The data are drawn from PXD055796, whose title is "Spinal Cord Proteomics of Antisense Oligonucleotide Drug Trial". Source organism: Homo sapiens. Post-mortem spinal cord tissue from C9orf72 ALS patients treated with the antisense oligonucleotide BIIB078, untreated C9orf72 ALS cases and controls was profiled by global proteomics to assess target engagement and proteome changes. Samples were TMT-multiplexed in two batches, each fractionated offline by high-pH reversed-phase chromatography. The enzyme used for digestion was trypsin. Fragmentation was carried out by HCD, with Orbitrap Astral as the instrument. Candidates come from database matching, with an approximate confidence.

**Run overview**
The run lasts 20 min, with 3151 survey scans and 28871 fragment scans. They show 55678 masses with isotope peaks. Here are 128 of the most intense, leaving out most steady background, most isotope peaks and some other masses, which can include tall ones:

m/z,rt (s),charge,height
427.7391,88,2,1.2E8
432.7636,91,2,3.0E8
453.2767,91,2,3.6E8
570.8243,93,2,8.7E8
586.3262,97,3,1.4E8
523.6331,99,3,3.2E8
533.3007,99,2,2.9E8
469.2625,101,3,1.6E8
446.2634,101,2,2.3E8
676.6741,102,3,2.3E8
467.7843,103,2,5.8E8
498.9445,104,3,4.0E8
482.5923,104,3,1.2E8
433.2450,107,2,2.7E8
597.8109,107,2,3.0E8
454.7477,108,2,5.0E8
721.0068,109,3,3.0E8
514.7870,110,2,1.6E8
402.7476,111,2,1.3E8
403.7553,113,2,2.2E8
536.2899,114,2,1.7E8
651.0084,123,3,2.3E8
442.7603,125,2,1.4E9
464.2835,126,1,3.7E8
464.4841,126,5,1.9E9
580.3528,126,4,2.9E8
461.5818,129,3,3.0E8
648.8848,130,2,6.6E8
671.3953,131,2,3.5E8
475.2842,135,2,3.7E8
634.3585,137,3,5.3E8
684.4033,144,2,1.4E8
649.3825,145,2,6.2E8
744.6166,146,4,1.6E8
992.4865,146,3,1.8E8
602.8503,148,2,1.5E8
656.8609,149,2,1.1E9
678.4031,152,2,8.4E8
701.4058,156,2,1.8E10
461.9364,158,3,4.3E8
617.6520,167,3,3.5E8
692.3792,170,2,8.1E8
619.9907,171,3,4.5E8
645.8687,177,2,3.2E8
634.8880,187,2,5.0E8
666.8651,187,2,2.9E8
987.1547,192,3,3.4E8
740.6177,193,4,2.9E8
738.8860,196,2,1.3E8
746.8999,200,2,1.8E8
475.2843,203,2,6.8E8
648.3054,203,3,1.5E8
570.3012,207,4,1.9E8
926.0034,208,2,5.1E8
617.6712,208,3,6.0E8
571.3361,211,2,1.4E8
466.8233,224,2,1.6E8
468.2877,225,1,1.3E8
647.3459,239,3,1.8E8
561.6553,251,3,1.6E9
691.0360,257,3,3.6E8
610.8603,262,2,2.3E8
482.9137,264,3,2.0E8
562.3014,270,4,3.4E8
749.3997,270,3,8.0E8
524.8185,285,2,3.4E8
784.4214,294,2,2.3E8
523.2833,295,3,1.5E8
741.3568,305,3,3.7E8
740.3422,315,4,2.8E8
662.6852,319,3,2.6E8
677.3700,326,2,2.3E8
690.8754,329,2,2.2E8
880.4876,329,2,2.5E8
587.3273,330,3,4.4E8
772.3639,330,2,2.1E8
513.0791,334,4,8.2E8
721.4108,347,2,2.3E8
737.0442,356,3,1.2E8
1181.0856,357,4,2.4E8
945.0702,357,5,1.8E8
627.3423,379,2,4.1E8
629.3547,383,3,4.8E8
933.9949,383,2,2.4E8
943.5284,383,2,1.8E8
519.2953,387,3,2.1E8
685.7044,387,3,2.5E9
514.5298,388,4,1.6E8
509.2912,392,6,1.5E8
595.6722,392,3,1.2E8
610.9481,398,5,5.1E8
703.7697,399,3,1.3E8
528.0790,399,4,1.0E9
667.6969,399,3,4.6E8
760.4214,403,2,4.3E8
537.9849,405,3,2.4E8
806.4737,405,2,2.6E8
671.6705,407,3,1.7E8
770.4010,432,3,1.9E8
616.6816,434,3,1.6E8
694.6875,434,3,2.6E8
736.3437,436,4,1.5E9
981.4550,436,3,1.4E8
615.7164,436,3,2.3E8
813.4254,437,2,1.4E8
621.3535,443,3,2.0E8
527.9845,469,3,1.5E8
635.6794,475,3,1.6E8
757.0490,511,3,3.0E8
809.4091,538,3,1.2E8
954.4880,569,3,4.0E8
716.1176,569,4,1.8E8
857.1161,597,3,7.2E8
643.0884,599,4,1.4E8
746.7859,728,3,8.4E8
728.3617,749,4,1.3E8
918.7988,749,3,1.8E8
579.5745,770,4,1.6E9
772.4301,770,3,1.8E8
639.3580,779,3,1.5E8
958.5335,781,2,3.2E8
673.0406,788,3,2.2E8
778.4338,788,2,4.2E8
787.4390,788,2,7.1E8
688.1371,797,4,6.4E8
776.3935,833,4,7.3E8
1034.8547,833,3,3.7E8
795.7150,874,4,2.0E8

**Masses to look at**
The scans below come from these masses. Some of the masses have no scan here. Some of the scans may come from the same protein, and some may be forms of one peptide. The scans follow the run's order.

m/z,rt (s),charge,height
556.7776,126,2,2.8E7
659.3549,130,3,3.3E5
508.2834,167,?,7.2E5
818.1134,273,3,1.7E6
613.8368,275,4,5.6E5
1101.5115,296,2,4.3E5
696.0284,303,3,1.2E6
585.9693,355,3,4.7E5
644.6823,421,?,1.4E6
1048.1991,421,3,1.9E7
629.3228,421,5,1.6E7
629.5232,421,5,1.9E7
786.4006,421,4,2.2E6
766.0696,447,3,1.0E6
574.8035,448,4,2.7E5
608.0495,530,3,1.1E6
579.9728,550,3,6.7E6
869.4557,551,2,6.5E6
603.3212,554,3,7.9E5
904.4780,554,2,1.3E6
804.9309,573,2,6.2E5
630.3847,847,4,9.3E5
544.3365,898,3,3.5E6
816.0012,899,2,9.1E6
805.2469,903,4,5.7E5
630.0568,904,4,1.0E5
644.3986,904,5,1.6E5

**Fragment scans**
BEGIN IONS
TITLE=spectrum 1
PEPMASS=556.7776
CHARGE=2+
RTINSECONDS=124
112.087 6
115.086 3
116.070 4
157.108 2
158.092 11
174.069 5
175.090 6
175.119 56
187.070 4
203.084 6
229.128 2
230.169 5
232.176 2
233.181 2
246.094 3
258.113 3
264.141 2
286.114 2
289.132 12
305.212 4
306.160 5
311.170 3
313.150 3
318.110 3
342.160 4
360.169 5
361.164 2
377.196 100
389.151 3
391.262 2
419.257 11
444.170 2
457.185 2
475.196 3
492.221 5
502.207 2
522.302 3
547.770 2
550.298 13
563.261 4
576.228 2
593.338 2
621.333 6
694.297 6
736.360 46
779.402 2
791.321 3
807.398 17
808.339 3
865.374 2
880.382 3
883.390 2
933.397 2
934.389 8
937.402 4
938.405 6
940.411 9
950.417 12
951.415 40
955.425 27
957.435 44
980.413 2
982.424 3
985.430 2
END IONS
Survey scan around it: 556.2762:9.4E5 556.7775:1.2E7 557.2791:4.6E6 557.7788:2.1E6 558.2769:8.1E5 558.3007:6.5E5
Rank 1: [+304.2071]-NMADAMR, 0.99
Labelled peaks: 112.09 is R-NH3 immonium; 157.11 is y1-H2O; 158.09 is y1-NH3; 175.09 is internal MA-CO; 175.12 is y1; 187.07 is internal AD; 203.08 is internal MA; 289.13 is y2-NH3; 305.21 is whole tag; 306.16 is y2; 318.11 is internal MAD; 360.17 is y3-NH3; 377.20 is y3; 389.15 is internal MADA; 391.26 is a1; 419.26 is b1; 475.20 is y4-NH3; 492.22 is y4; 522.30 is a2; 547.77 is prec-H2O(2+); 550.30 is b2; 563.26 is y5; 593.34 is a3; 621.33 is b3; 694.30 is y6; 736.36 is b4; 779.40 is a5; 807.40 is b5

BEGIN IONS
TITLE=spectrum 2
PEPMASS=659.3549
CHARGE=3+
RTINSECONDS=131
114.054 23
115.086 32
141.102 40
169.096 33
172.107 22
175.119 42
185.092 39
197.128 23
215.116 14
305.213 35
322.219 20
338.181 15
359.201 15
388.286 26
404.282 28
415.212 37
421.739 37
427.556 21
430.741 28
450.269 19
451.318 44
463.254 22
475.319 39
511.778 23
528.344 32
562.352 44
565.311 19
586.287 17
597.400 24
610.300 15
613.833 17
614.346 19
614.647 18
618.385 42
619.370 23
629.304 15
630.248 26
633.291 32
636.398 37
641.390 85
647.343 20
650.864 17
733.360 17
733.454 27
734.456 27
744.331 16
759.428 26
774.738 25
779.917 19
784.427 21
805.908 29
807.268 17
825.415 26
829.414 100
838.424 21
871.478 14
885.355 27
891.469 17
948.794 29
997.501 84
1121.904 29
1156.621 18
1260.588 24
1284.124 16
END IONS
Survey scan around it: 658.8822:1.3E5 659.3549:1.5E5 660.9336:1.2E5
Rank 1: [+304.2071]-VASGRTTPAPVNQTDR picked at isotope +2, 0.90
Labelled peaks: 175.12 is y1; 305.21 is whole tag; 359.20 is internal RTT; 404.28 is b1; 415.21 is y7(2+); 475.32 is b2; 562.35 is b3; 619.37 is b4; 633.29 is y5; 829.41 is y7; 891.47 is b15-H2O(2+); 997.50 is y9

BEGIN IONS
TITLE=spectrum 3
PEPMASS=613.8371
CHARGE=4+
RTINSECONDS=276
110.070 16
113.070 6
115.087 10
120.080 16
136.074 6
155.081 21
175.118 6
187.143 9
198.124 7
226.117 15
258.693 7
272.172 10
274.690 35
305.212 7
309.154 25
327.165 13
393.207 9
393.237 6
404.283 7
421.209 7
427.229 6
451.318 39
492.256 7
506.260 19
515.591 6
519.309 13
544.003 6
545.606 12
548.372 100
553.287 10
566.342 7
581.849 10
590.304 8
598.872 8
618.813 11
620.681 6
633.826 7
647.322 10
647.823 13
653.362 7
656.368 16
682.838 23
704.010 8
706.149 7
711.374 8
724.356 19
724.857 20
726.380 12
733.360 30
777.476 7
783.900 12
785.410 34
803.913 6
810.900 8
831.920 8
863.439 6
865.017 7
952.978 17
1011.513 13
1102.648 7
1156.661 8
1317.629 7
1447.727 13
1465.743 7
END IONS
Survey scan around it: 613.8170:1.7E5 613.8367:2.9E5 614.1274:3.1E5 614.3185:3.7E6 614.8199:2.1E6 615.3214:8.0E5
Rank 1: [+304.2071]-VN[+0.9840]HEPEPAGGATPGATLPK[+304.2071], 0.99
Labelled peaks: 110.07 is H immonium; 155.08 is internal PG; 226.12 is internal PAG; 274.69 is y2(2+); 305.21 is whole tag; 327.17 is internal GATP; 393.21 is b4(2+); 404.28 is b1; 451.32 is y1; 506.26 is b6(2+); 519.31 is b2; 548.37 is y2; 590.30 is b8(2+); 618.81 is b9(2+); 647.32 is b10(2+); 647.82 is b10(2+) isotope; 656.37 is b3; 682.84 is b11(2+); 724.36 is b12-H2O(2+); 724.86 is b12-NH3(2+); 733.36 is b12(2+); 785.41 is b4; 952.98 is b17(2+); 1011.51 is b6; 1447.73 is b12-H2O; 1465.74 is b12

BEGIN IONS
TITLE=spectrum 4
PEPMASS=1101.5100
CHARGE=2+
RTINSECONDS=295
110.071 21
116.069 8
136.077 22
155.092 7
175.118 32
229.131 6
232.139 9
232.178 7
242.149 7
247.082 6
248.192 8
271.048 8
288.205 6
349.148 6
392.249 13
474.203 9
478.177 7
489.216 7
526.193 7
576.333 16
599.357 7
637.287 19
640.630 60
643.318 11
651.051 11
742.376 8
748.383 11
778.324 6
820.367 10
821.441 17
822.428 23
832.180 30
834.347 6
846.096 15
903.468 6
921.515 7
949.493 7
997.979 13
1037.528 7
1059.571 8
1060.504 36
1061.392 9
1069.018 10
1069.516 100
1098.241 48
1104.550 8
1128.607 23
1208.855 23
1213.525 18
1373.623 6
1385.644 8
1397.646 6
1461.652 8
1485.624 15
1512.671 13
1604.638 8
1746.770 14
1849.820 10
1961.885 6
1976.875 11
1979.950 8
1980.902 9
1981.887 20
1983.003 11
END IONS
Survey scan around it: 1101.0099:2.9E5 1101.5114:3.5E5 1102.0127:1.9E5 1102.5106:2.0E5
Rank 1: [+304.2071]-SAYDSTMETM[+15.9949]NYAQIR picked at isotope +1, 0.45; or [+304.2071]-SAYDSTM[+15.9949]ETMNYAQIR picked at isotope +1, 0.10
Too few site-determining ions to place the modification firmly.
Labelled peaks for the leading candidate: 136.08 is Y immonium; 175.12 is y1; 288.21 is y2; 392.25 is b1; 1060.50 is b7; 1069.02 is prec-CH4SO(2+); 1069.52 is prec-CH4SO(2+) isotope; 1373.62 is y11

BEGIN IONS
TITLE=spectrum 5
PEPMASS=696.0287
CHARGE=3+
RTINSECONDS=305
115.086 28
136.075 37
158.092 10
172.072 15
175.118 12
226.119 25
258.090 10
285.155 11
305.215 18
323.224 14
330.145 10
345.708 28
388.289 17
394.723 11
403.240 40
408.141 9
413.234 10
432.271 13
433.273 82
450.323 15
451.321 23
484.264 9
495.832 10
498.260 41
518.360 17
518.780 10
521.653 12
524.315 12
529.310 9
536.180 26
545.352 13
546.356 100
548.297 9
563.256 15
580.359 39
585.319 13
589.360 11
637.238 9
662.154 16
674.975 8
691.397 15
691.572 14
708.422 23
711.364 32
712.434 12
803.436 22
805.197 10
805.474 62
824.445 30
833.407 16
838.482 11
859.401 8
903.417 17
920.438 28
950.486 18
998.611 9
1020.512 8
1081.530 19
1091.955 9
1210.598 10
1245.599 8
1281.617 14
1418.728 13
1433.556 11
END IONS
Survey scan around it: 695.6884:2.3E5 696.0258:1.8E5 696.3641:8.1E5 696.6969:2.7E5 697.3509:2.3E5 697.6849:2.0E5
Rank 1: [+304.2071]-QLPC[+57.0215]YDEAPQEK[+304.2071], 0.99
Labelled peaks: 136.08 is Y immonium; 226.12 is internal PQ; 258.09 is internal PC[+57.0215]; 305.22 is whole tag; 345.71 is y3-H2O(2+); 394.72 is y4-NH3(2+); 403.24 is y4(2+); 408.14 is internal YDE; 433.27 is b1; 451.32 is y1; 518.36 is a2; 536.18 is internal PC[+57.0215]YD; 546.36 is b2; 580.36 is y2; 691.40 is y3-NH3; 708.42 is y3; 803.44 is b4; 805.47 is y4; 1081.53 is b6; 1281.62 is b8

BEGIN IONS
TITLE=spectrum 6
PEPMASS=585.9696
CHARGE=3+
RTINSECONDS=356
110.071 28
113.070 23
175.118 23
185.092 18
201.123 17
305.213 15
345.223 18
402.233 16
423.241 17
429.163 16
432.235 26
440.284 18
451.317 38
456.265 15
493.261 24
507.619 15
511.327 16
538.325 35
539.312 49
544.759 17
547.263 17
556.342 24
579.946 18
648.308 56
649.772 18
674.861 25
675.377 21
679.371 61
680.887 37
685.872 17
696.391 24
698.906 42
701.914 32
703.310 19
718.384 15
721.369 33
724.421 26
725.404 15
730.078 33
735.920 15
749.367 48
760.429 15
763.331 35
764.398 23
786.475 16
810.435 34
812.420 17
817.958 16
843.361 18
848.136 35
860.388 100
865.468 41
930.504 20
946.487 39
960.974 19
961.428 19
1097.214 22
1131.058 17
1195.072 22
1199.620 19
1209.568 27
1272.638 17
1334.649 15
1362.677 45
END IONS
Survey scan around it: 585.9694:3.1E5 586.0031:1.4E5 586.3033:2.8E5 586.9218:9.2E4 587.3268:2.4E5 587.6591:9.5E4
Rank 1: [+304.2071]-YARVTPDTDWAR picked at isotope +1, 0.90
Labelled peaks: 175.12 is y1; 305.21 is whole tag; 429.16 is internal PDTD; 432.24 is y3; 440.28 is a1; 539.31 is b2; 547.26 is y4; 648.31 is y5; 763.33 is y6; 843.36 is y7-NH3; 860.39 is y7; 961.43 is y8

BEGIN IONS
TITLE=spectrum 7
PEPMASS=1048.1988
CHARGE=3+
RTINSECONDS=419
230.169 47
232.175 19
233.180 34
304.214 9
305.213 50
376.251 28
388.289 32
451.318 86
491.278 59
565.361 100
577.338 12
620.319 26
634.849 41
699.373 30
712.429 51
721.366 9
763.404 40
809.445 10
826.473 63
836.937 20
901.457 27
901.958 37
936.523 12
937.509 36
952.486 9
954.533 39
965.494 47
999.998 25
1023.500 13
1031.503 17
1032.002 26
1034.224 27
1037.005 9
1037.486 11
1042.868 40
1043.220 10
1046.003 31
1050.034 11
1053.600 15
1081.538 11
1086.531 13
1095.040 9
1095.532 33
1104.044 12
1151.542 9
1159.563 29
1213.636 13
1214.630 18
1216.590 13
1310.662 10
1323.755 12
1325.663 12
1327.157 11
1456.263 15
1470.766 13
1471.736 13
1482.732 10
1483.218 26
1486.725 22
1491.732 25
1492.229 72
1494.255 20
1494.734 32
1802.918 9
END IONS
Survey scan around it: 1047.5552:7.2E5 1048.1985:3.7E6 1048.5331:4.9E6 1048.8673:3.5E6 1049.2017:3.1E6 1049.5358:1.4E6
Rank 1: [+304.2071]-ADETK[+304.2071]DEQFEQC[+57.0215]VQNFNK[+304.2071], 0.99
Labelled peaks: 305.21 is whole tag; 376.25 is b1; 451.32 is y1; 491.28 is b2; 565.36 is y2; 577.34 is b5(2+); 620.32 is b3; 634.85 is b6(2+); 699.37 is b7(2+); 712.43 is y3; 721.37 is b4; 763.40 is b8(2+); 809.45 is y4-NH3; 826.47 is y4; 836.94 is b9(2+); 901.46 is b10(2+); 901.96 is b10(2+) isotope; 937.51 is y5-NH3; 954.53 is y5; 965.49 is b11(2+); 1053.60 is y6; 1086.53 is b13-NH3(2+); 1095.04 is b13(2+); 1213.64 is y7; 1214.63 is y7 isotope

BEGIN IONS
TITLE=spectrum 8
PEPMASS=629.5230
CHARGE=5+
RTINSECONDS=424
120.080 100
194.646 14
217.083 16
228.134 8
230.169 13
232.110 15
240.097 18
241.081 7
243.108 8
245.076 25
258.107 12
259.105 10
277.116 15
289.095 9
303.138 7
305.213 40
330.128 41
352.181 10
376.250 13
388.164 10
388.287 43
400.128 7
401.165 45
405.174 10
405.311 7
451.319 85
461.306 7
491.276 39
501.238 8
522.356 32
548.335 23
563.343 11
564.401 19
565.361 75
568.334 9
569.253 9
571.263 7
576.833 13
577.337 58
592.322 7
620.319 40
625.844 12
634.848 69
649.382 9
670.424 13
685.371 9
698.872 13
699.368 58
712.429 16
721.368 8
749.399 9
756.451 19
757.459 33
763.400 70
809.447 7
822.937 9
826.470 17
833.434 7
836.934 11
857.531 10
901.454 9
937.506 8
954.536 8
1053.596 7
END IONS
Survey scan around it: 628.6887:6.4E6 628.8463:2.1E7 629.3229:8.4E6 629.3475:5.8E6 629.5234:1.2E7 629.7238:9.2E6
Rank 1: [+304.2071]-ADETK[+304.2071]DEQFEQC[+57.0215]VQNFNK[+304.2071] picked at isotope +1, 0.99
Labelled peaks: 120.08 is F immonium; 217.08 is internal DE-CO; 228.13 is internal VQ; 240.10 is internal EQ-H2O; 243.11 is internal QN; 245.08 is internal DE; 258.11 is internal EQ; 259.11 is internal FE-H2O; 277.12 is internal FE; 289.10 is internal QC[+57.0215]; 305.21 is whole tag; 376.25 is b1; 388.16 is internal QC[+57.0215]V; 405.17 is internal EQF; 451.32 is y1; 491.28 is b2; 548.34 is y2-NH3; 565.36 is y2; 568.33 is b5-H2O(2+); 577.34 is b5(2+); 592.32 is a3; 620.32 is b3; 625.84 is b6-H2O(2+); 634.85 is b6(2+); 649.38 is internal TK[+304.2071]D; 699.37 is b7(2+); 712.43 is y3; 721.37 is b4; 763.40 is b8(2+); 809.45 is y4-NH3; 826.47 is y4; 836.93 is b9(2+); 901.45 is b10(2+); 937.51 is y5-NH3; 954.54 is y5; 1053.60 is y6

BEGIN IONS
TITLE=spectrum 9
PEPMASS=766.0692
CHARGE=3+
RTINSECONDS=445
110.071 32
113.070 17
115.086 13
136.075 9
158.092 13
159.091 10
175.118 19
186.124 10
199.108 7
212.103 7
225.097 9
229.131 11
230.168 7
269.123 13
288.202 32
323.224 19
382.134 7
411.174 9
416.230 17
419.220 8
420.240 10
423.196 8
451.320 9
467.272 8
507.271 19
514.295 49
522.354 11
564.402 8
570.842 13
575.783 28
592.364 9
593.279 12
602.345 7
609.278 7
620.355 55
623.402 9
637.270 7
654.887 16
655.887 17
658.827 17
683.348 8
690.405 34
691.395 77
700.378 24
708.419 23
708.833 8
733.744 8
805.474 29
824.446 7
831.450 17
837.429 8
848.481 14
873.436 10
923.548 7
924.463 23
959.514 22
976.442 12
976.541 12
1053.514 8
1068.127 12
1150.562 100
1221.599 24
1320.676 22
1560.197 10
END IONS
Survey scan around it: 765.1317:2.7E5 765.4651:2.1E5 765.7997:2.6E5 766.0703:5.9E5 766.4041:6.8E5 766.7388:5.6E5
Rank 1: [+304.2071]-DSIAR[+0.9840]QVAPESHWPELR, 0.90
Labelled peaks: 110.07 is H immonium; 158.09 is y1-NH3; 159.09 is W immonium; 175.12 is y1; 225.10 is internal SH; 288.20 is y2; 411.17 is internal SHW; 416.23 is b5-NH3(2+); 419.22 is y6(2+); 420.24 is b1; 507.27 is b2; 514.30 is y4; 575.78 is y9(2+); 592.36 is a3; 602.35 is b3-H2O; 620.36 is b3; 637.27 is internal PESHW; 683.35 is y5-NH3; 691.40 is b4; 700.38 is y5; 831.45 is b5-NH3; 837.43 is y6; 848.48 is b5; 924.46 is y7; 959.51 is b6-NH3; 976.54 is b6; 1053.51 is y8; 1150.56 is y9; 1221.60 is y10; 1320.68 is y11

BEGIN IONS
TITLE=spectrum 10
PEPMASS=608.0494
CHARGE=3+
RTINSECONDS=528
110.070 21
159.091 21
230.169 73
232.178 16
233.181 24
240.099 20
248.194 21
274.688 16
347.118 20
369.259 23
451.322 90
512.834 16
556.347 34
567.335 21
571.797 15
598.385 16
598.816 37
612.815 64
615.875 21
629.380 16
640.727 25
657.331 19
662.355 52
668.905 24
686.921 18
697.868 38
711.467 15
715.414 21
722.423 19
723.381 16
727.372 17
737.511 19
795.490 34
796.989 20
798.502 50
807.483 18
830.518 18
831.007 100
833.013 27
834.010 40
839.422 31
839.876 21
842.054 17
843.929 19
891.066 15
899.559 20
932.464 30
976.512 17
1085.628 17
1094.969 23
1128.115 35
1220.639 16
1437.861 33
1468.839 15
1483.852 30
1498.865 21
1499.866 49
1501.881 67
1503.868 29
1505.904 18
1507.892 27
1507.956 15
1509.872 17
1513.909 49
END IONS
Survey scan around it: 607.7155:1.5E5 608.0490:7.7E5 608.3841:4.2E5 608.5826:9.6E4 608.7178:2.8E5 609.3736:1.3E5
Rank 1: [+304.2071]-K[+304.2071]WTSFLK[+304.2071], 0.98
Labelled peaks: 159.09 is W immonium; 369.26 is b1(2+); 451.32 is y1; 512.83 is b3(2+); 556.35 is b4(2+); 711.47 is y3; 737.51 is b1; 798.50 is y4; 899.56 is y5; 1085.63 is y6

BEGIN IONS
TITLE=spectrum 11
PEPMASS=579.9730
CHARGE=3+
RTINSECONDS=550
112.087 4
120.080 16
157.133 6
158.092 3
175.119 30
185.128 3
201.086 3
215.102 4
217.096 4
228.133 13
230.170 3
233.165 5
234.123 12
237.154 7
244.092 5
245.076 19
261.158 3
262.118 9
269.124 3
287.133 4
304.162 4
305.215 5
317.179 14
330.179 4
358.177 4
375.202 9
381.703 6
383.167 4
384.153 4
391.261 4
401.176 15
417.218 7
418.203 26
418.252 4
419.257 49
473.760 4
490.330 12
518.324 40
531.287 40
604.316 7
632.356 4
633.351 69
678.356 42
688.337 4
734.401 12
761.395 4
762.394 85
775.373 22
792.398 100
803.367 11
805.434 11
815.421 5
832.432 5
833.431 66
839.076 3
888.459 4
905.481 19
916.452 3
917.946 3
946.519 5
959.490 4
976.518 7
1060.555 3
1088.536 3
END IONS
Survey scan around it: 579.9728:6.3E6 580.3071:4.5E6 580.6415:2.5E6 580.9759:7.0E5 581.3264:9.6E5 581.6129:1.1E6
Rank 1: [+304.2071]-NVDEAINFINER, 0.99
Labelled peaks: 112.09 is R-NH3 immonium; 120.08 is F immonium; 157.13 is internal AI-CO; 158.09 is y1-NH3; 175.12 is y1; 185.13 is internal AI; 201.09 is internal EA; 215.10 is internal VD; 228.13 is internal IN; 233.17 is internal FI-CO; 234.12 is internal NF-CO; 244.09 is internal NE; 245.08 is internal DE; 261.16 is internal FI; 262.12 is internal NF; 287.13 is y2-NH3; 304.16 is y2; 305.22 is whole tag; 375.20 is internal INF; 391.26 is a1; 401.18 is y3-NH3; 418.20 is y3; 419.26 is b1; 490.33 is a2; 518.32 is b2; 531.29 is y4; 633.35 is b3; 678.36 is y5; 734.40 is a4; 762.39 is b4; 775.37 is y6-NH3; 792.40 is y6; 805.43 is a5; 815.42 is b5-H2O; 833.43 is b5; 888.46 is y7-NH3; 905.48 is y7; 946.52 is b6; 959.49 is y8-NH3; 976.52 is y8; 1060.56 is b7; 1088.54 is y9-NH3

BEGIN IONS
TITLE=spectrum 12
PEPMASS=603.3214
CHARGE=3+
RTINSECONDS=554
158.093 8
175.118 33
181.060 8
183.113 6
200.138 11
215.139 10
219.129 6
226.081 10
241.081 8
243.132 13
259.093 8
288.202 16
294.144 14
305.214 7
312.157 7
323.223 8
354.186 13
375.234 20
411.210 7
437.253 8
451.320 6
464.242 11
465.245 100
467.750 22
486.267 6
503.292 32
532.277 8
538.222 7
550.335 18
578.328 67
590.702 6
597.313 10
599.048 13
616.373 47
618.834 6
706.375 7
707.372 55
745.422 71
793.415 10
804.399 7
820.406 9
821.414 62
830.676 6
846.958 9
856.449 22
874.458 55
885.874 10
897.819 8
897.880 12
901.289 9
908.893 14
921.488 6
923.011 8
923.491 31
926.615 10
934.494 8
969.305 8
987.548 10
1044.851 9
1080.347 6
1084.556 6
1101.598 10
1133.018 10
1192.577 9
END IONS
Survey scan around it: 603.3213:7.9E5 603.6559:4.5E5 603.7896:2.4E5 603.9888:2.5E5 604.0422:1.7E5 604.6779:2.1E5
Rank 1: [+304.2071]-C[+57.0215]IENLEELQSLR, 0.99
Labelled peaks: 158.09 is y1-NH3; 175.12 is y1; 215.14 is internal IE-CO; 241.08 is internal EE-H2O; 243.13 is internal IE; 259.09 is internal EE; 288.20 is y2; 305.21 is whole tag; 375.23 is y3; 437.25 is a1; 465.25 is b1; 486.27 is y4-NH3; 503.29 is y4; 550.34 is a2; 578.33 is b2; 597.31 is prec-H2O(3+); 616.37 is y5; 707.37 is b3; 745.42 is y6; 793.42 is a4; 821.41 is b4; 856.45 is y7-H2O; 874.46 is y7; 934.49 is b5; 987.55 is y8; 1084.56 is y9-NH3; 1101.60 is y9; 1192.58 is b7

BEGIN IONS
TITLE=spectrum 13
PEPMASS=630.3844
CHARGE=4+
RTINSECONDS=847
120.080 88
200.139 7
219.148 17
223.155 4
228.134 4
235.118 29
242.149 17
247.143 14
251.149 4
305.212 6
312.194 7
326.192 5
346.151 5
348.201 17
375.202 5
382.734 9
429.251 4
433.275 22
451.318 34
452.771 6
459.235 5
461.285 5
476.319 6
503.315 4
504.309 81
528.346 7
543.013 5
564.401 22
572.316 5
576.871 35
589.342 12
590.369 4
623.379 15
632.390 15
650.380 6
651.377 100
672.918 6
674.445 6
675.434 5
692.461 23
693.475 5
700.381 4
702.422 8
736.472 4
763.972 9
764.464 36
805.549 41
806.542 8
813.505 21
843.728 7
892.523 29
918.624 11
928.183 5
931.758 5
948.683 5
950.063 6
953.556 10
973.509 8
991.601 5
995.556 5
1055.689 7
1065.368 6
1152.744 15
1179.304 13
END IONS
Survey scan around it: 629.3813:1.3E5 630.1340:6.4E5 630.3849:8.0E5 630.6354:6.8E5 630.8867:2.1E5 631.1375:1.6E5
Rank 1: [+304.2071]-QAFLQVFVQPHIIQLK[+304.2071] picked at isotope +1, 0.99
Labelled peaks: 120.08 is F immonium; 200.14 is internal QV-CO; 219.15 is internal VF-CO; 223.16 is internal HI-CO; 228.13 is internal QV; 235.12 is internal PH; 242.15 is internal LQ; 247.14 is internal VF; 251.15 is internal HI; 305.21 is whole tag; 348.20 is internal PHI; 375.20 is internal QVF; 433.28 is b1; 451.32 is y1; 461.29 is internal PHII; 476.32 is a2; 504.31 is b2; 528.35 is y6(2+); 564.40 is y2; 576.87 is y7(2+); 589.34 is internal PHIIQ; 623.38 is a3; 632.39 is y8-NH3(2+); 651.38 is b3; 675.43 is y3-NH3; 692.46 is y3; 763.97 is y10(2+); 764.46 is b4; 805.55 is y4; 813.51 is y11(2+); 892.52 is b5; 918.62 is y5; 991.60 is b6; 1055.69 is y6; 1152.74 is y7

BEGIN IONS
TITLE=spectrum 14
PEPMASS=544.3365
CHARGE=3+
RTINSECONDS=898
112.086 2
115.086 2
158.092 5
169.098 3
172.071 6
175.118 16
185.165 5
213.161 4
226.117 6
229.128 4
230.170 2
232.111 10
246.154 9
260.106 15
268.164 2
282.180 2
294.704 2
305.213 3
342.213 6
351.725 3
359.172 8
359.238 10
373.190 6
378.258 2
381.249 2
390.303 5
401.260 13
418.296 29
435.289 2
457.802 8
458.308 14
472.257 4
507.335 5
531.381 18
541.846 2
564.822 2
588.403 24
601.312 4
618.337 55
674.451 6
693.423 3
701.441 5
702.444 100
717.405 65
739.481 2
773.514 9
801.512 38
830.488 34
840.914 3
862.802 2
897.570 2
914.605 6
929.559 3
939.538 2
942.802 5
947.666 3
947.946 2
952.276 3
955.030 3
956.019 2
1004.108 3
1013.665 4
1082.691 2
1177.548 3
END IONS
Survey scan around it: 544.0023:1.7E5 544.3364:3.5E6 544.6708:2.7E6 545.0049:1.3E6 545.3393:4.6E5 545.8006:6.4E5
Rank 1: [+304.2071]-LLGNVLVC[+57.0215]VLAR, 0.99
Labelled peaks: 112.09 is R-NH3 immonium; 158.09 is y1-NH3; 172.07 is internal GN; 175.12 is y1; 185.17 is internal VL-CO; 213.16 is internal VL; 229.13 is y2-NH3; 232.11 is internal VC[+57.0215]-CO; 246.15 is y2; 260.11 is internal VC[+57.0215]; 305.21 is whole tag; 342.21 is y3-NH3; 359.17 is internal VC[+57.0215]V; 359.24 is y3; 373.19 is internal LVC[+57.0215]; 390.30 is a1; 418.30 is b1; 458.31 is y4; 472.26 is internal VLVC[+57.0215]; 531.38 is b2; 588.40 is b3; 601.31 is y5-NH3; 618.34 is y5; 674.45 is a4; 702.44 is b4; 717.41 is y6; 773.51 is a5; 801.51 is b5; 830.49 is y7; 897.57 is b6-NH3; 914.61 is b6; 929.56 is y8; 1013.67 is b7

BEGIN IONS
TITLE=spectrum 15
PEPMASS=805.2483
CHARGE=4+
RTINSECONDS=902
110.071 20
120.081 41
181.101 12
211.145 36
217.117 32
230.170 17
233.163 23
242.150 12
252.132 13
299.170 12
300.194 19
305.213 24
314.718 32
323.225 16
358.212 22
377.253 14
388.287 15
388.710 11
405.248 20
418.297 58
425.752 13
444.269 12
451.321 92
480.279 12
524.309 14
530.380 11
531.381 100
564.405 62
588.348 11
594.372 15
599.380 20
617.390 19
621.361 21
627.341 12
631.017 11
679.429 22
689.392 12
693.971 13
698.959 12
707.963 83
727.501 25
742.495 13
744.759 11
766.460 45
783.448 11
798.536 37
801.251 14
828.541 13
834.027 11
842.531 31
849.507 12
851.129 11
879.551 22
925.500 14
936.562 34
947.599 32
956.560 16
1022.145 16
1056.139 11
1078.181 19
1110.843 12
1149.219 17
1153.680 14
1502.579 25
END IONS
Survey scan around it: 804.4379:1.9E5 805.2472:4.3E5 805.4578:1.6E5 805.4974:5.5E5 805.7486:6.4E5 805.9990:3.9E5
Rank 1: [+304.2071]-LLPVAPSK[+304.2071]PTAPIFLQGLSDLK[+304.2071], 0.99
Labelled peaks: 120.08 is F immonium; 211.15 is internal LP; 242.15 is internal LQ; 299.17 is internal LQG; 305.21 is whole tag; 358.21 is internal PIF; 418.30 is b1; 451.32 is y1; 480.28 is internal PTAPI; 524.31 is y7-NH3(2+); 531.38 is b2; 564.41 is y2; 599.38 is internal PSK[+304.2071]-H2O; 617.39 is internal PSK[+304.2071]; 679.43 is y3; 698.96 is b8-H2O(2+); 707.96 is b8(2+); 727.50 is b4; 766.46 is y4; 798.54 is b5; 834.03 is b11-NH3(2+); 842.53 is b11(2+); 879.55 is y5; 936.56 is y6; 947.60 is b13(2+); 1153.68 is y16-NH3(2+)

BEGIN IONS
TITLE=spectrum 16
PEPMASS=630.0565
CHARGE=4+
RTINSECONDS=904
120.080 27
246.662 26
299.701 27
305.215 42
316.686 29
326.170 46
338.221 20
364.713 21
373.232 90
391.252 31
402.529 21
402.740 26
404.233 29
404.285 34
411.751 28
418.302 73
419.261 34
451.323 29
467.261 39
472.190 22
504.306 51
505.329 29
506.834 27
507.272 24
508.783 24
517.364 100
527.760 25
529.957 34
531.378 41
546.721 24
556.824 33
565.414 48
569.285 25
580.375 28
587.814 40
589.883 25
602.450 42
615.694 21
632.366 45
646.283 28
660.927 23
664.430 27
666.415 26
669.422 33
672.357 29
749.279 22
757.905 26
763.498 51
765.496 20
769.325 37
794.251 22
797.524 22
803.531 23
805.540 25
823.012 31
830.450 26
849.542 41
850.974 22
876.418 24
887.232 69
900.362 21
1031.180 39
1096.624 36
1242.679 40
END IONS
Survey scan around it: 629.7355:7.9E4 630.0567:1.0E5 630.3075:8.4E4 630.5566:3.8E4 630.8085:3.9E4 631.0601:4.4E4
Rank 1: [+304.2071]-AQQLAAELEVEMMADMYNR, 0.60
Labelled peaks: 305.22 is whole tag; 504.31 is b2; 632.37 is b3; 769.33 is y6; 900.36 is y7

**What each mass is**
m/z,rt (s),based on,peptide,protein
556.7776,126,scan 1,[+304.2071]-NMADAMR,ACLY
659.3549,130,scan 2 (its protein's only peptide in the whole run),[+304.2071]-VASGRTTPAPVNQTDR picked at isotope +2,NAV1 (rests on one peptide)
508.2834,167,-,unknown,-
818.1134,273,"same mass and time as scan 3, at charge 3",[+304.2071]-VN[+0.9840]HEPEPAGGATPGATLPK[+304.2071],BIN1
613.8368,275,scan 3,[+304.2071]-VN[+0.9840]HEPEPAGGATPGATLPK[+304.2071],BIN1
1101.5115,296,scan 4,[+304.2071]-SAYDSTMETM[+15.9949]NYAQIR picked at isotope +1 (only a guess),"ACLY, if the peptide is right"
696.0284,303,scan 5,[+304.2071]-QLPC[+57.0215]YDEAPQEK[+304.2071],MROH1
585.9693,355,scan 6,[+304.2071]-YARVTPDTDWAR picked at isotope +1,ACLY
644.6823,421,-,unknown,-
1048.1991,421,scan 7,[+304.2071]-ADETK[+304.2071]DEQFEQC[+57.0215]VQNFNK[+304.2071],BIN1
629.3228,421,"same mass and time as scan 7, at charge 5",[+304.2071]-ADETK[+304.2071]DEQFEQC[+57.0215]VQNFNK[+304.2071],BIN1
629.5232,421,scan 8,[+304.2071]-ADETK[+304.2071]DEQFEQC[+57.0215]VQNFNK[+304.2071] picked at isotope +1,BIN1
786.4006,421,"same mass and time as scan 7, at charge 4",[+304.2071]-ADETK[+304.2071]DEQFEQC[+57.0215]VQNFNK[+304.2071],BIN1
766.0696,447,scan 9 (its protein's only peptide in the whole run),[+304.2071]-DSIAR[+0.9840]QVAPESHWPELR,MVD (rests on one peptide)
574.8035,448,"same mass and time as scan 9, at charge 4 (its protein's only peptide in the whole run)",[+304.2071]-DSIAR[+0.9840]QVAPESHWPELR,MVD (rests on one peptide)
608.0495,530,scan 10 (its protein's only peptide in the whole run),[+304.2071]-K[+304.2071]WTSFLK[+304.2071],SEMA4D (or a close relative) (rests on one peptide)
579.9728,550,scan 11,[+304.2071]-NVDEAINFINER,ALDH3A2
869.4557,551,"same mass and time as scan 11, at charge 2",[+304.2071]-NVDEAINFINER,ALDH3A2
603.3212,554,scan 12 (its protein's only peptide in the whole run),[+304.2071]-C[+57.0215]IENLEELQSLR,PPP1R7 (rests on one peptide)
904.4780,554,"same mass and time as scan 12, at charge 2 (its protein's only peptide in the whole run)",[+304.2071]-C[+57.0215]IENLEELQSLR,PPP1R7 (rests on one peptide)
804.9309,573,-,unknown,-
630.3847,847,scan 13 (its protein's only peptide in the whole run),[+304.2071]-QAFLQVFVQPHIIQLK[+304.2071] picked at isotope +1,NCAM2 (rests on one peptide)
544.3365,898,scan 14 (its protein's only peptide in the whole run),[+304.2071]-LLGNVLVC[+57.0215]VLAR,HBD (or a close relative) (rests on one peptide)
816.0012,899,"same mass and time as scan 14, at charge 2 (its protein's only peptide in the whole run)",[+304.2071]-LLGNVLVC[+57.0215]VLAR,HBD (or a close relative) (rests on one peptide)
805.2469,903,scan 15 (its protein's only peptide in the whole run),[+304.2071]-LLPVAPSK[+304.2071]PTAPIFLQGLSDLK[+304.2071],MYLK (rests on one peptide)
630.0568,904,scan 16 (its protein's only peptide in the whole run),[+304.2071]-AQQLAAELEVEMMADMYNR (uncertain),"TIMM10, if the peptide is right (rests on one peptide)"
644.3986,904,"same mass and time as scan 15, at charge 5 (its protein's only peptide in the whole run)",[+304.2071]-LLPVAPSK[+304.2071]PTAPIFLQGLSDLK[+304.2071],MYLK (rests on one peptide)

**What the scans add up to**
- Scans 1 and 6: 2 peptides of ATP-citrate synthase (ACLY, P53396). These scans cover residues 31-42 and 555-561 of its 1101 residues. Scan 4 may belong here too.
- Scans 3, 7 and 8: 2 peptides of Myc box-dependent-interacting protein 1 (BIN1, O00499). These scans cover residues 36-53 and 312-330 of its 593 residues.